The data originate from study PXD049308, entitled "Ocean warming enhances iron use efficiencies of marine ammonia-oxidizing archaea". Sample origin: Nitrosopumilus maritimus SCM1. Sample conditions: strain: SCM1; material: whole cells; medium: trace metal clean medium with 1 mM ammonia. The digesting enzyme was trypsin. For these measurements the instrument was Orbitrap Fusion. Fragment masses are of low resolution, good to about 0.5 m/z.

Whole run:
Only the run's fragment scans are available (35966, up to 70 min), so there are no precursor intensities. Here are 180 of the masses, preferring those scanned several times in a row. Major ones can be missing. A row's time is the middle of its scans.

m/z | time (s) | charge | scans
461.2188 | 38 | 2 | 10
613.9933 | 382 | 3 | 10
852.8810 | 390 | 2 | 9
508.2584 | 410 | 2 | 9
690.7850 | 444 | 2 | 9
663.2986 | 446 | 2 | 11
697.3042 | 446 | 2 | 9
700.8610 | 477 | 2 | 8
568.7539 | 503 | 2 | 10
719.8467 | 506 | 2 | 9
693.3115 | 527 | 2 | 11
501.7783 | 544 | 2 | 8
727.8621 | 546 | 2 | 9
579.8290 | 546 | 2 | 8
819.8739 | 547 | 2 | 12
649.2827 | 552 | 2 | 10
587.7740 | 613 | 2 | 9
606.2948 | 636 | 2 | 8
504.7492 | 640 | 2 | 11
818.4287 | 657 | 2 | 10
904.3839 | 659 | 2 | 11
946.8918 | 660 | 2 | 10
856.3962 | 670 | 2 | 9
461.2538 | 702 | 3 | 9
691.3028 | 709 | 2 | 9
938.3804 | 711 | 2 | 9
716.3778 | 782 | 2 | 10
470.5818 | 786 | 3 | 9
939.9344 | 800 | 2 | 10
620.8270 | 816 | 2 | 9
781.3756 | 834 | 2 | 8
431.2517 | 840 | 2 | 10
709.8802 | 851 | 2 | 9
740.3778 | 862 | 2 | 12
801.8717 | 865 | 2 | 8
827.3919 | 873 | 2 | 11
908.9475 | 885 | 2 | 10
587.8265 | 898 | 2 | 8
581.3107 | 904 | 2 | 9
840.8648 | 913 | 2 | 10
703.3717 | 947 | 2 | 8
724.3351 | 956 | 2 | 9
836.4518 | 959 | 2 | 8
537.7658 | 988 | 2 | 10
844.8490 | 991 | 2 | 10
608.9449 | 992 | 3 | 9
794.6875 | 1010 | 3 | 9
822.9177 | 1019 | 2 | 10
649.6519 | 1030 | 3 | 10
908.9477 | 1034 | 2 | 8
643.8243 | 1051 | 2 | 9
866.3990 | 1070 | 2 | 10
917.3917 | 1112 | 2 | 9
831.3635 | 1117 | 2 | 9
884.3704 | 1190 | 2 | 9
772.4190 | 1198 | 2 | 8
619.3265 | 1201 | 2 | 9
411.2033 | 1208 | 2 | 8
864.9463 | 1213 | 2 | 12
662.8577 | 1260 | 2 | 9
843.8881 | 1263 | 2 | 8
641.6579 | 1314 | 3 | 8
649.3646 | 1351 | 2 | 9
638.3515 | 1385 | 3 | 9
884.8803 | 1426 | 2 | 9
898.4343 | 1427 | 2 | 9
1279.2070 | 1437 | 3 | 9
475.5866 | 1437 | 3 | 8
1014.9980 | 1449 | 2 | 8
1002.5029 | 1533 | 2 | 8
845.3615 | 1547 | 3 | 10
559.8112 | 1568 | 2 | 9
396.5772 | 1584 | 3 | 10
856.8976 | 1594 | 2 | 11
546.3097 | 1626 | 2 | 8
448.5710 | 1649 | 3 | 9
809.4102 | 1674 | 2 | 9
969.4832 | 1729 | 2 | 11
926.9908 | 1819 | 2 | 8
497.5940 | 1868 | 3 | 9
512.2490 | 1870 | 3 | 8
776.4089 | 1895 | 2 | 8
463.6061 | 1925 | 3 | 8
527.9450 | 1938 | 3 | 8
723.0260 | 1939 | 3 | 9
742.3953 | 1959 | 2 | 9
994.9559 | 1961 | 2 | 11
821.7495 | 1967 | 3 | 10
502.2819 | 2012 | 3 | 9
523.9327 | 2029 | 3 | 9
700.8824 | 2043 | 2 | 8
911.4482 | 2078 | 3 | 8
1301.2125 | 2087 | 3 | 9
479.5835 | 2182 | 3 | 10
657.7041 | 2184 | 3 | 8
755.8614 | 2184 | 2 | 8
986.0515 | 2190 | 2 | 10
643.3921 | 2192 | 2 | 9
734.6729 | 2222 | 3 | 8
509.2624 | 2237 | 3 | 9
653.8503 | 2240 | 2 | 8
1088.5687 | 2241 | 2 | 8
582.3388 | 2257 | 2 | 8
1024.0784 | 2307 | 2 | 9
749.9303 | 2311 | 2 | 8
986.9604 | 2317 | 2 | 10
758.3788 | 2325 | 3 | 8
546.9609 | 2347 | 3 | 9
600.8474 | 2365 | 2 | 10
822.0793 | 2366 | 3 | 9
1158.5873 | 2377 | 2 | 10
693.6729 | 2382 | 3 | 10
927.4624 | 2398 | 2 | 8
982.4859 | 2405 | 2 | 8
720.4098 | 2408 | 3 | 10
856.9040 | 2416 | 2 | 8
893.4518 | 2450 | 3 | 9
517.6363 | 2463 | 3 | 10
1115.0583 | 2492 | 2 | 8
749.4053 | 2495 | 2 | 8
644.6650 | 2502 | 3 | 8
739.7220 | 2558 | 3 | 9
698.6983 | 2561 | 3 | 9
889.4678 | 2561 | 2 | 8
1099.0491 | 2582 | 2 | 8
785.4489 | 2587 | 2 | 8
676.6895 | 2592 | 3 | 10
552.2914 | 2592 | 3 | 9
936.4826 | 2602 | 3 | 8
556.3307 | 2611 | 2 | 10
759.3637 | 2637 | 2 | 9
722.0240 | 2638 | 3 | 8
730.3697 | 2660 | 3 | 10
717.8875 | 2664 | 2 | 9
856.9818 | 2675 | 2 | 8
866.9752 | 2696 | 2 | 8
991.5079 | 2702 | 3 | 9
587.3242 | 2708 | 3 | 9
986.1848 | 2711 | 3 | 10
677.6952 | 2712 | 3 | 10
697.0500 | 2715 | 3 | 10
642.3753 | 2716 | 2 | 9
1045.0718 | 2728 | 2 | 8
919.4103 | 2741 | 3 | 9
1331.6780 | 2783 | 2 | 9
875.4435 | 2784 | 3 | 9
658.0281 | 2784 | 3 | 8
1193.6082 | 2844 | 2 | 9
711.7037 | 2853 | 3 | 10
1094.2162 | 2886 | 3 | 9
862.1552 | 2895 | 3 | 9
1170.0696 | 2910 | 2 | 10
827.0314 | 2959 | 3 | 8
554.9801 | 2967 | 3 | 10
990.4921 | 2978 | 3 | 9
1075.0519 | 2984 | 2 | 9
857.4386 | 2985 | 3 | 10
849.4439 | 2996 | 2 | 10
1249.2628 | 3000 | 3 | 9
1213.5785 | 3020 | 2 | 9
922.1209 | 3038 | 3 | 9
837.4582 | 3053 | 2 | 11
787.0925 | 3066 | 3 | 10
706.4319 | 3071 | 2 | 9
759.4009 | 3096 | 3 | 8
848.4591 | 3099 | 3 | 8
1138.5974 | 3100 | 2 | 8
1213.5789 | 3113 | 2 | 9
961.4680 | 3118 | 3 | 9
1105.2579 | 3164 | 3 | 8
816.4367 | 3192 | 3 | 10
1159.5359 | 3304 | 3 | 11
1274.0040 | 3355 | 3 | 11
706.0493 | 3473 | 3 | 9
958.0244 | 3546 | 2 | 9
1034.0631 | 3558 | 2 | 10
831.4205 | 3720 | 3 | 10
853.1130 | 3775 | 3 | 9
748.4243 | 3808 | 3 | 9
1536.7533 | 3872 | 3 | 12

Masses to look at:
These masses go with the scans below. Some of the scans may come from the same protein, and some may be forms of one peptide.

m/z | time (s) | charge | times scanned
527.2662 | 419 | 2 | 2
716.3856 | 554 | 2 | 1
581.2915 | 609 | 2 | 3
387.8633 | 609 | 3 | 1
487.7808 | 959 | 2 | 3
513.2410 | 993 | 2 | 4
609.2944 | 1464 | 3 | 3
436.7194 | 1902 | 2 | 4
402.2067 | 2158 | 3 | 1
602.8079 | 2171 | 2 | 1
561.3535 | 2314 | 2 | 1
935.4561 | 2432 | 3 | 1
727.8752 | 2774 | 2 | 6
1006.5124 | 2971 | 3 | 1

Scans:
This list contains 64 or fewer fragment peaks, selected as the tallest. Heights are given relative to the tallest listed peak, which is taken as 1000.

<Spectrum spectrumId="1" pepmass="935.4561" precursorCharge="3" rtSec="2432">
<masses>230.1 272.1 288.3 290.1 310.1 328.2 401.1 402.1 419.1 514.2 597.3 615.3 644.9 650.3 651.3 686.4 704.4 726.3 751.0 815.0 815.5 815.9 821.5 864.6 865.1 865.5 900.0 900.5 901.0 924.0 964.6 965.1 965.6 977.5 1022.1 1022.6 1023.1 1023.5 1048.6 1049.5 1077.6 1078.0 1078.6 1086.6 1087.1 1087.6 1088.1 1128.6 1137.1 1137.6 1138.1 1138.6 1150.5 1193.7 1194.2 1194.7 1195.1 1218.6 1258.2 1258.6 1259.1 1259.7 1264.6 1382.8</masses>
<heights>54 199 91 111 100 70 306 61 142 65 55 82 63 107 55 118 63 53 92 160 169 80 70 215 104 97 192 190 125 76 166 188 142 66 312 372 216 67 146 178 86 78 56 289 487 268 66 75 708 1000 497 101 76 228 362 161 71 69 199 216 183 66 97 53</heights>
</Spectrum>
Fragment assignments:
272.1: b2-H2O
288.3: y2
290.1: b2
310.1: y5^2
401.1: b3-H2O
402.1: b3-H2O+i
419.1: b3
514.2: b4-H2O
615.3: b5-H2O
815.0: y14^2
864.6: y15^2
900.0: y16^2
964.6: y17^2
1022.1: y18^2
1077.6: b9 or y19-H2O^2
1086.6: y19^2
1137.1: y20^2
1193.7: y21^2
1258.2: y22^2
ID: EC[+57.0215]ELTEDEAVEIVNIRPTSMAELR
Probability: 0.99

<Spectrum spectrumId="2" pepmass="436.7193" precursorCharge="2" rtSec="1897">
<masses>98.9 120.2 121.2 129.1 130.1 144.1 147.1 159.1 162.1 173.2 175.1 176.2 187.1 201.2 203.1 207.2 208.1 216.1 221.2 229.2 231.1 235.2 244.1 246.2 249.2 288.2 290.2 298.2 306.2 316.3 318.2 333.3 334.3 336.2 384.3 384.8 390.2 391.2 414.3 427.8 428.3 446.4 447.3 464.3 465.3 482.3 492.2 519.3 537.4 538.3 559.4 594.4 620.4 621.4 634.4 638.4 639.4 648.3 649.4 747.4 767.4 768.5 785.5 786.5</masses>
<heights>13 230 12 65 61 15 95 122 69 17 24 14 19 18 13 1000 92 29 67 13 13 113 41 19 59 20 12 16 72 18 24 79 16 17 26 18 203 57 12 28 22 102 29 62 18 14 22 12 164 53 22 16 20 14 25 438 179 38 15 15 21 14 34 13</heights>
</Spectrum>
Fragment assignments:
120.2: immonium F
129.1: y1-H2O
147.1: y1
159.1: immonium W
207.2: a2
235.2: b2
318.2: b3-H2O
333.3: y2
390.2: y3
391.2: y3+i
427.8: precursor-H2O^2
537.4: y4
538.3: y4+i
638.4: y5
639.4: y5+i
767.4: y6-H2O
785.5: y6
786.5: y6+i
ID: SFTFGWK
Probability: 0.99

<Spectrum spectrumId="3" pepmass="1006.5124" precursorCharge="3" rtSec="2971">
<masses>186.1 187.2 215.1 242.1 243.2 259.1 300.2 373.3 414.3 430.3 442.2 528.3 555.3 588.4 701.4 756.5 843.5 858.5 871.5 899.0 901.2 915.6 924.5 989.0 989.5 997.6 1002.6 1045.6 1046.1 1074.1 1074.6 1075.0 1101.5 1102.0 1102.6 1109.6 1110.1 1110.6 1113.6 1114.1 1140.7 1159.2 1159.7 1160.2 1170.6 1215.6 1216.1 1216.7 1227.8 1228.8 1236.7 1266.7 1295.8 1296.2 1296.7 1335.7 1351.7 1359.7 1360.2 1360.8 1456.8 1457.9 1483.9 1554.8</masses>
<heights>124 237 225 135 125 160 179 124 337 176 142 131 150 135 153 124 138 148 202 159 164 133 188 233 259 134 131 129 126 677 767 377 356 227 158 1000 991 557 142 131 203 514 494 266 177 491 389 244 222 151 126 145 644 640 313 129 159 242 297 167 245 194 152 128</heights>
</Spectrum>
Fragment assignments:
187.2: b2
300.2: b3
588.4: b5
701.4: b6
843.5: a8
871.5: b8
915.6: y8
924.5: y16^2
989.0: y17^2
1002.6: y9
1045.6: y18^2
1074.1: y19^2
1109.6: y20^2
1159.2: y21^2
1170.6: b11
1215.6: y22^2
1236.7: y11
1295.8: y23^2
1359.7: y24^2
ID: DAIQC[+57.0215]LVAGIEQRPTEAYSSPAQFLPR
Probability: 0.99

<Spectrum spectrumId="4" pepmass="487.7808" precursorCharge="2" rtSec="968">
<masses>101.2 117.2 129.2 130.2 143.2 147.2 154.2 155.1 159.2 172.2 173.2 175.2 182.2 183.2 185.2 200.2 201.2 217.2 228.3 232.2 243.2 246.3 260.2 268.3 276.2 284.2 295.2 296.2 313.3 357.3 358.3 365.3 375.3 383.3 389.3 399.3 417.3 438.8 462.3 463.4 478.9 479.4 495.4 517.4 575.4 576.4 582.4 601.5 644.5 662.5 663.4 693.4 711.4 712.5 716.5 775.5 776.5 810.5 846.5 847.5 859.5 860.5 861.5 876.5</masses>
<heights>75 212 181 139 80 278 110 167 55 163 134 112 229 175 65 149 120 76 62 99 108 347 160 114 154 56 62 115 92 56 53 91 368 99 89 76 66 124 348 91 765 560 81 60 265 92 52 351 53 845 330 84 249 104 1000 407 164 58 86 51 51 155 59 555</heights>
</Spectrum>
Fragment assignments:
101.2: a1
129.2: y1-H2O
147.2: y1
172.2: a2
182.2: b2-H2O
200.2: b2
228.3: y2-H2O
246.3: y2
295.2: b3-H2O
296.2: b3-NH3
313.3: b3
357.3: y3-H2O
375.3: y3
383.3: b4-NH3
462.3: y4
463.4: y4+i
478.9: precursor-H2O^2
495.4: b5-H2O
575.4: y5
576.4: y5+i
582.4: b6-H2O
644.5: y6-H2O
662.5: y6
663.4: y6+i
711.4: b7-H2O
775.5: y7
776.5: y7+i
810.5: b8-H2O
846.5: y8
847.5: y8+i
ID: QAISLSEVK
Probability: 0.99

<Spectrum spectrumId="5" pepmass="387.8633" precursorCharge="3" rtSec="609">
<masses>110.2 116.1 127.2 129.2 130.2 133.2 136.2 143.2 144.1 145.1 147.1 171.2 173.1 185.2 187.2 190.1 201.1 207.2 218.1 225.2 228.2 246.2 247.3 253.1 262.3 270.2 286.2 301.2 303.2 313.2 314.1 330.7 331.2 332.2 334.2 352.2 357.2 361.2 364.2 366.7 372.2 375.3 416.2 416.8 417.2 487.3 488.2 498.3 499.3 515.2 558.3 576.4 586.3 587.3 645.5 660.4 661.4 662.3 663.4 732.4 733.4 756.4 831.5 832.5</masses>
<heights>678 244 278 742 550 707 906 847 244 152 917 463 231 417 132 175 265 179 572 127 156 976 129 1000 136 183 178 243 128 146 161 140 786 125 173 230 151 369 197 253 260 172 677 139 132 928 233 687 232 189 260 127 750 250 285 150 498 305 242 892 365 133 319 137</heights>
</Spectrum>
Fragment assignments:
110.2: immonium H
129.2: y1-H2O
133.2: a1
136.2: immonium Y
147.1: y1
190.1: a2
218.1: b2
228.2: y2-H2O
246.2: y2
303.2: a3
313.2: b3-H2O
331.2: b3 or y5^2
361.2: y3
366.7: y6^2
416.2: y7^2
498.3: y4
499.3: y4+i
661.4: y5
732.4: y6
733.4: y6+i
831.5: y7
832.5: y7+i
ID: C[+57.0215]GLVAYHDVK
Probability: 0.99

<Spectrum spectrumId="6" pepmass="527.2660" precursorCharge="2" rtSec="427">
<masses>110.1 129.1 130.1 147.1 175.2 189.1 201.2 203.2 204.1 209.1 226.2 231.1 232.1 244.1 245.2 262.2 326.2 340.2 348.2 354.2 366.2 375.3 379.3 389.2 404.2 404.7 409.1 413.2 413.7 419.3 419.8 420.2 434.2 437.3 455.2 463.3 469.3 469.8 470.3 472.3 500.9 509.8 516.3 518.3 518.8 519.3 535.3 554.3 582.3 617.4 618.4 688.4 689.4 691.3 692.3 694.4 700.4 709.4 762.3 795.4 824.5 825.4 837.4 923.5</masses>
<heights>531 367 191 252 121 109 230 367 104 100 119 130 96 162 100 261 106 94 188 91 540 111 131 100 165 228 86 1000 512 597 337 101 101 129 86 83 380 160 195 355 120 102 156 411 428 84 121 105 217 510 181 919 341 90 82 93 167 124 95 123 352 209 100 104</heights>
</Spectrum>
Fragment assignments:
110.1: immonium H
129.1: y1-H2O
147.1: y1
189.1: a2
244.1: y2-H2O
262.2: y2
326.2: a3
354.2: b3
375.3: y3
419.3: y7^2
469.3: b4
472.3: y4
518.3: precursor-H2O^2
554.3: a5
582.3: b5
700.4: y6
837.4: y7
ID: SEHDIPIDK
Probability: 0.99

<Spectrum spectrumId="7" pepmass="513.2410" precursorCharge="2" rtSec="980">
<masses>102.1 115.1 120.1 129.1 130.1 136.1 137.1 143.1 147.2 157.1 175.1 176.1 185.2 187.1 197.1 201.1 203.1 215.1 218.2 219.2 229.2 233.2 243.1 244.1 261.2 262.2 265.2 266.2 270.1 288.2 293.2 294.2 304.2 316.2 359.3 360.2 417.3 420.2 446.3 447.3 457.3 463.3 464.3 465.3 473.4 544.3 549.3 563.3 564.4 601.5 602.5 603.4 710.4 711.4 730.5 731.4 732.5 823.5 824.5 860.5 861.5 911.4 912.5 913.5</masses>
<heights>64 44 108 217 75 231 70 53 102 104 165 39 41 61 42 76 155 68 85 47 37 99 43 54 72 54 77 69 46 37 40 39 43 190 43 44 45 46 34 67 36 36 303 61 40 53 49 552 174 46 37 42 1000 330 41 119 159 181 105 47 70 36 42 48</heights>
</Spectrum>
Fragment assignments:
120.1: immonium F
157.1: y1-H2O
175.1: y1 or a2
185.2: b2-H2O
203.1: b2
288.2: a3
304.2: y2
316.2: b3
447.3: y3-NH3
463.3: b4
464.3: y3
465.3: y3+i
544.3: b5-H2O
563.3: y4
564.4: y4+i
710.4: y5
711.4: y5+i
823.5: y6
824.5: y6+i
ID: SDIFVC[+57.0215]ER
Probability: 0.99

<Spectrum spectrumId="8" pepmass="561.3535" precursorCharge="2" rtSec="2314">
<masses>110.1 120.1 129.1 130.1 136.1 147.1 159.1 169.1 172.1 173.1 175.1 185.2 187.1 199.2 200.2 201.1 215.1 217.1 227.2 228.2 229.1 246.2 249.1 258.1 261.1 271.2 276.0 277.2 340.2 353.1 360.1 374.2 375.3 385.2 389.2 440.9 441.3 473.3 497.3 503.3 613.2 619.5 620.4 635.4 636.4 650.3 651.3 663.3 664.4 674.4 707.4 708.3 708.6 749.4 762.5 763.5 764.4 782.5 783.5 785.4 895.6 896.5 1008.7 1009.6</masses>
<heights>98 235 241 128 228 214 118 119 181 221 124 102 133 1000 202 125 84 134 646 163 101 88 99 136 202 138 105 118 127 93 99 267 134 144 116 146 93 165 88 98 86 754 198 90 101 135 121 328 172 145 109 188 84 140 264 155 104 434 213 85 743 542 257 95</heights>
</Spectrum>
Fragment assignments:
129.1: y1-H2O
136.1: immonium Y
147.1: y1
199.2: a2
227.2: b2
246.2: y2
340.2: b3
503.3: b4
619.5: y5
620.4: y5+i
782.5: y6
783.5: y6+i
895.6: y7
896.5: y7+i
1008.7: y8
1009.6: y8+i
ID: ILLYPYLVK
Probability: 0.99

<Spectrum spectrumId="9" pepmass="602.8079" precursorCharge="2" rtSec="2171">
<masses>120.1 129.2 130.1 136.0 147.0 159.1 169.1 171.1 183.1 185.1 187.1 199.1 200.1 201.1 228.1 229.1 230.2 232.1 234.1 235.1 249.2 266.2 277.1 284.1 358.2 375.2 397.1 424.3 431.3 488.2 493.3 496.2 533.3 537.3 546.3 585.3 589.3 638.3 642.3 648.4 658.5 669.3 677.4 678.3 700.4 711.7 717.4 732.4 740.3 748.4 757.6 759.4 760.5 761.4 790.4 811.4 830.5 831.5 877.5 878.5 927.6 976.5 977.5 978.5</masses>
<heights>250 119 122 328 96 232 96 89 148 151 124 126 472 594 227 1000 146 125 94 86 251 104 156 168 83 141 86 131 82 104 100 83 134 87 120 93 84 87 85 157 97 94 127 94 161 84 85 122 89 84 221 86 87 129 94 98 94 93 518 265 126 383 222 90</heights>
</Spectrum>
Fragment assignments:
120.1: immonium F
129.2: y1-H2O
147.0: y1
201.1: a2
229.1: b2
266.2: y2-H2O
284.1: y2
431.3: y3
546.3: y4
677.4: y5
790.4: y6
877.5: y7
878.5: y7+i
976.5: y8
977.5: y8+i
ID: DLVSLMDFHK
Probability: 0.99

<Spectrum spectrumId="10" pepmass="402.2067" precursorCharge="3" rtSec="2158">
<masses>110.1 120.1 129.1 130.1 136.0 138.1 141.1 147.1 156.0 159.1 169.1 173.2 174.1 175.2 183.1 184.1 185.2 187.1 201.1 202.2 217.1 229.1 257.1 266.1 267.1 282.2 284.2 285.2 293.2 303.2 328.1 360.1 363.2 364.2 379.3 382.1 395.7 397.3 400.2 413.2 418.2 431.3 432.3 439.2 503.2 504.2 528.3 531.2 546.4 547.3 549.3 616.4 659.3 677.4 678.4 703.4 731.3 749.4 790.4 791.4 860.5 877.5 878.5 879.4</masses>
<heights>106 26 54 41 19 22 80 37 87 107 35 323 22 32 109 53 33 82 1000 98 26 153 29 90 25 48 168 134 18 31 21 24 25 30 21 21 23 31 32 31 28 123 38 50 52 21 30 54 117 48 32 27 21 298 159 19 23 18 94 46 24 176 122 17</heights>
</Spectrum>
The same neutral mass as scan 9, in a different charge state and at about the same time. Shared peaks include scan 9's b2, y1, y2, y3, y4, y5, y6 and y7.
Fragment assignments:
110.1: immonium H
120.1: immonium F
147.1: y1
201.1: a2
229.1: b2
266.1: y2-H2O
284.2: y2
397.3: b4-H2O
431.3: y3
432.3: y3+i
439.2: y7^2
546.4: y4
547.3: y4+i
677.4: y5
678.4: y5+i
790.4: y6
791.4: y6+i
860.5: y7-NH3
877.5: y7
878.5: y7+i
ID: DLVSLMDFHK
Probability: 0.99

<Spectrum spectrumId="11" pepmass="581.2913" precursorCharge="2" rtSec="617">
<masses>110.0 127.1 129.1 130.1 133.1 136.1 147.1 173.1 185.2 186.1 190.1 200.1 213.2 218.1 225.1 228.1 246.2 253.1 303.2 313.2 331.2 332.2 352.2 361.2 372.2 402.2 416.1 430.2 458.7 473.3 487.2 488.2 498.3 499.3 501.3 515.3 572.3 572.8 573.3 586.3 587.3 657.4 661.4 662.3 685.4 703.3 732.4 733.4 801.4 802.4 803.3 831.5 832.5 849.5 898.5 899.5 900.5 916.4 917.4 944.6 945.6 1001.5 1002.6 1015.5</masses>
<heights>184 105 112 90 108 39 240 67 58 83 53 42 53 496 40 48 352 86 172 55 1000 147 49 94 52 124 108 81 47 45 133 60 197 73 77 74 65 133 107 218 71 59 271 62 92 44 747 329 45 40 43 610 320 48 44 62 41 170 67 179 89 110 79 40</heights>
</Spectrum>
Same neutral mass as scan 5, at another charge and at about the same time. Shared peaks include scan 5's y1, y2, y3, y4, y5, y6, y7 and y7^2.
Fragment assignments:
110.0: immonium H
129.1: y1-H2O
133.1: a1
136.1: immonium Y
147.1: y1
190.1: a2
200.1: b2-H2O
218.1: b2
228.1: y2-H2O
246.2: y2
303.2: a3
313.2: b3-H2O
331.2: b3
361.2: y3
402.2: a4
416.1: y7^2
430.2: b4
498.3: y4
499.3: y4+i
501.3: b5
572.3: precursor-H2O^2
661.4: y5
662.3: y5+i
732.4: y6
733.4: y6+i
801.4: b7
831.5: y7
832.5: y7+i
898.5: b8-H2O
916.4: b8
917.4: b8+i
944.6: y8
945.6: y8+i
1001.5: y9
1002.6: y9+i
1015.5: b9
ID: C[+57.0215]GLVAYHDVK
Probability: 0.99

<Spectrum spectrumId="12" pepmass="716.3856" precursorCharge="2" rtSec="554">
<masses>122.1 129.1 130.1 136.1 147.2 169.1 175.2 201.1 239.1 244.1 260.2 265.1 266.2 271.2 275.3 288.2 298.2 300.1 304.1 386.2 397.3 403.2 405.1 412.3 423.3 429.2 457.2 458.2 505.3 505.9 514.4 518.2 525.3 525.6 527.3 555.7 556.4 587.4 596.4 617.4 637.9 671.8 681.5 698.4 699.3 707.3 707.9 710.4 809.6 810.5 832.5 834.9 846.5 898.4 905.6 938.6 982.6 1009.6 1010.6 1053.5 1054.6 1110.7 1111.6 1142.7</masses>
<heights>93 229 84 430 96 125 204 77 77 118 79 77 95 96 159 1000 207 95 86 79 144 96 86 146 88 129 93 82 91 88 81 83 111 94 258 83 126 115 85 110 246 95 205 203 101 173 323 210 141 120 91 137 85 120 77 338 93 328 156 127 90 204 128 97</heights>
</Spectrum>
Fragment assignments:
136.1: immonium Y
147.2: y1
275.3: y2
304.1: b3-H2O
412.3: y3
423.3: b4
505.3: y9^2
525.3: y4
596.4: y5
707.9: precursor-H2O^2
710.4: y6
809.6: y7
938.6: y8
1009.6: y9
1010.6: y9+i
1110.7: y10
1111.6: y10+i
ID: ASYTAEVNAIHKK
Probability: 0.99

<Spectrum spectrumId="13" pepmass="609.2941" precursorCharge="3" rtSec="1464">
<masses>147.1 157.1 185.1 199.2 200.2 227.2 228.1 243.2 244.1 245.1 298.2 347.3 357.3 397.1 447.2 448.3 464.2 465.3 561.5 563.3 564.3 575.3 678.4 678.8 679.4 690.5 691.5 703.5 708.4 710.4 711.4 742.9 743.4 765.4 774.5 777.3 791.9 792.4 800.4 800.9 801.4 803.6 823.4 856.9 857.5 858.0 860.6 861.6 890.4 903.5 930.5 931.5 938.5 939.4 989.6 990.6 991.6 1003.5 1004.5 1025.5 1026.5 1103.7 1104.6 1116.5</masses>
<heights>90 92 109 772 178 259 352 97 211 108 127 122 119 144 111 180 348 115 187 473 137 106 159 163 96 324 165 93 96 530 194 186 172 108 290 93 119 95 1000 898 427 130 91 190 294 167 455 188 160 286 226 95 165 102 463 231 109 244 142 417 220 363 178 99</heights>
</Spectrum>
Compared with scan 7, the neutral mass is about 800.39 Da heavier. Recurring here: that scan's y3, y4, y5 and y6. Moved by the same mass: scan 7's b2 to 1003.5 (b9 here), b3 to 1116.5 (b10 here).
Fragment assignments:
157.1: y1-H2O
199.2: a2
227.2: b2
447.2: y3-NH3
464.2: y3
465.3: y3+i
563.3: y4
564.3: y4+i
678.4: y11^2
710.4: y5
711.4: y5+i
742.9: y12^2
800.4: y13^2
823.4: y6
856.9: y14^2
938.5: y7
939.4: y7+i
1003.5: b9
1004.5: b9+i
1025.5: y8
1026.5: y8+i
1116.5: b10
ID: LLDESDKSDIFVC[+57.0215]ER
Probability: 0.99

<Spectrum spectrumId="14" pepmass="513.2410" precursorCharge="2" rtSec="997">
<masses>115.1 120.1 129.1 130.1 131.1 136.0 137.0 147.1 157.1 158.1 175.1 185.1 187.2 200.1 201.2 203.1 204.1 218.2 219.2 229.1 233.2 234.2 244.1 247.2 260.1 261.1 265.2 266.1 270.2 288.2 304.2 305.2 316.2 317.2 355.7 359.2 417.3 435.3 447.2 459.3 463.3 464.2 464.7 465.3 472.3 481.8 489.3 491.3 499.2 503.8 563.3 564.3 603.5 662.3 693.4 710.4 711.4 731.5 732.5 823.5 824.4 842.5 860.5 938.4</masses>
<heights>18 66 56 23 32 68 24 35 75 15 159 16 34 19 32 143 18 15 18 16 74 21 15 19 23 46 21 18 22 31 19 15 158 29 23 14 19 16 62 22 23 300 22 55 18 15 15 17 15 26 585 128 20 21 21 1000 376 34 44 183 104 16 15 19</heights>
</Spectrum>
Same precursor as scan 7 and at about the same time. Shared peaks include that scan's b2, b3, b4, y2, y3, y4, y5 and y6.
Fragment assignments:
120.1: immonium F
157.1: y1-H2O
175.1: y1 or a2
203.1: b2
288.2: a3
304.2: y2
316.2: b3
447.2: y3-NH3
463.3: b4
464.2: y3
563.3: y4
564.3: y4+i
693.4: y5-NH3
710.4: y5
711.4: y5+i
823.5: y6
824.4: y6+i
ID: SDIFVC[+57.0215]ER
Probability: 0.99

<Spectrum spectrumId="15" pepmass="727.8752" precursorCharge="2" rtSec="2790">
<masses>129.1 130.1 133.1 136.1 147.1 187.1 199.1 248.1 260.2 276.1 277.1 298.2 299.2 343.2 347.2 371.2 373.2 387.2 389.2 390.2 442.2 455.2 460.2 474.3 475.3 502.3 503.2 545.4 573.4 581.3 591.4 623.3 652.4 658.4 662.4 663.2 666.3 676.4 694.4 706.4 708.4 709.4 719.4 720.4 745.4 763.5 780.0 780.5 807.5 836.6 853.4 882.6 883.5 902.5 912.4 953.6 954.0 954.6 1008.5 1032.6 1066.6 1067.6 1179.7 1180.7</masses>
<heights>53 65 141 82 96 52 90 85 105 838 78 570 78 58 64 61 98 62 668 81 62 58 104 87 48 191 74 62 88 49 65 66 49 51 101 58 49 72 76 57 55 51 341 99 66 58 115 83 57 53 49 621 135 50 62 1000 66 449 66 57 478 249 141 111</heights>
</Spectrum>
Fragment assignments:
129.1: y1-H2O
130.1: y1-NH3
136.1: immonium Y
147.1: y1
248.1: a2
260.2: y2
276.1: b2
371.2: b3-H2O
373.2: y3
389.2: b3
390.2: b3+i
474.3: a4
502.3: b4
503.2: b4+i
545.4: a5
573.4: b5 or y5-H2O
591.4: y5
662.4: y6
663.2: y6+i
708.4: a6
719.4: y7
720.4: y7+i
882.6: y8
883.5: y8+i
953.6: y9
1066.6: y10
1067.6: y10+i
1179.7: y11
1180.7: y11+i
ID: DC[+57.0215]LIAYGASMILK
Probability: 0.99

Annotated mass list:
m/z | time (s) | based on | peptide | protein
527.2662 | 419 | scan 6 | SEHDIPIDK | purC
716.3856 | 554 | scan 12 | ASYTAEVNAIHKK | Uncharacterized protein (A9A2D1)
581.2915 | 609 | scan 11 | C[+57.0215]GLVAYHDVK | DNA-directed RNA polymerase subunit beta (A9A459)
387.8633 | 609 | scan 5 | C[+57.0215]GLVAYHDVK | DNA-directed RNA polymerase subunit beta (A9A459)
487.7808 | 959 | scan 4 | QAISLSEVK | rpo4
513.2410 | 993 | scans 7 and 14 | SDIFVC[+57.0215]ER | DNA-directed RNA polymerase subunit beta (A9A459)
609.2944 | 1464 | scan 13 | LLDESDKSDIFVC[+57.0215]ER | DNA-directed RNA polymerase subunit beta (A9A459)
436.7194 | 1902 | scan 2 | SFTFGWK | rpo4
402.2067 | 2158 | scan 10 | DLVSLMDFHK | Abortive phage infection protein C-terminal domain-containing protein (A9A3S8)
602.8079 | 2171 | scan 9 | DLVSLMDFHK | Abortive phage infection protein C-terminal domain-containing protein (A9A3S8)
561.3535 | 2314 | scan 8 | ILLYPYLVK | Abortive phage infection protein C-terminal domain-containing protein (A9A3S8)
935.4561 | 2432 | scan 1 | EC[+57.0215]ELTEDEAVEIVNIRPTSMAELR | rpo4
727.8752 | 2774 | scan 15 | DC[+57.0215]LIAYGASMILK | DNA-directed RNA polymerase subunit beta (A9A459)
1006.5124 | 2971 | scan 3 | DAIQC[+57.0215]LVAGIEQRPTEAYSSPAQFLPR | Abortive phage infection protein C-terminal domain-containing protein (A9A3S8)

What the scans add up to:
- Scans 1, 2 and 4: 3 peptides of DNA-directed RNA polymerase subunit Rpo4 (rpo4, A9A2P0). These scans cover residues 8-16 and 59-89 of its 108 residues.
- Scans 3, 8, 9 and 10: 3 peptides of Abortive phage infection protein C-terminal domain-containing protein (Nmar_1444, A9A3S8). These scans cover residues 339-348, 401-427 and 445-453 of its 583 residues.
- Scans 5, 7, 11, 13, 14 and 15: 4 peptides of DNA-directed RNA polymerase subunit beta (Nmar_0347, A9A459). These scans cover residues 1030-1042 and 1045-1069 of its 1115 residues.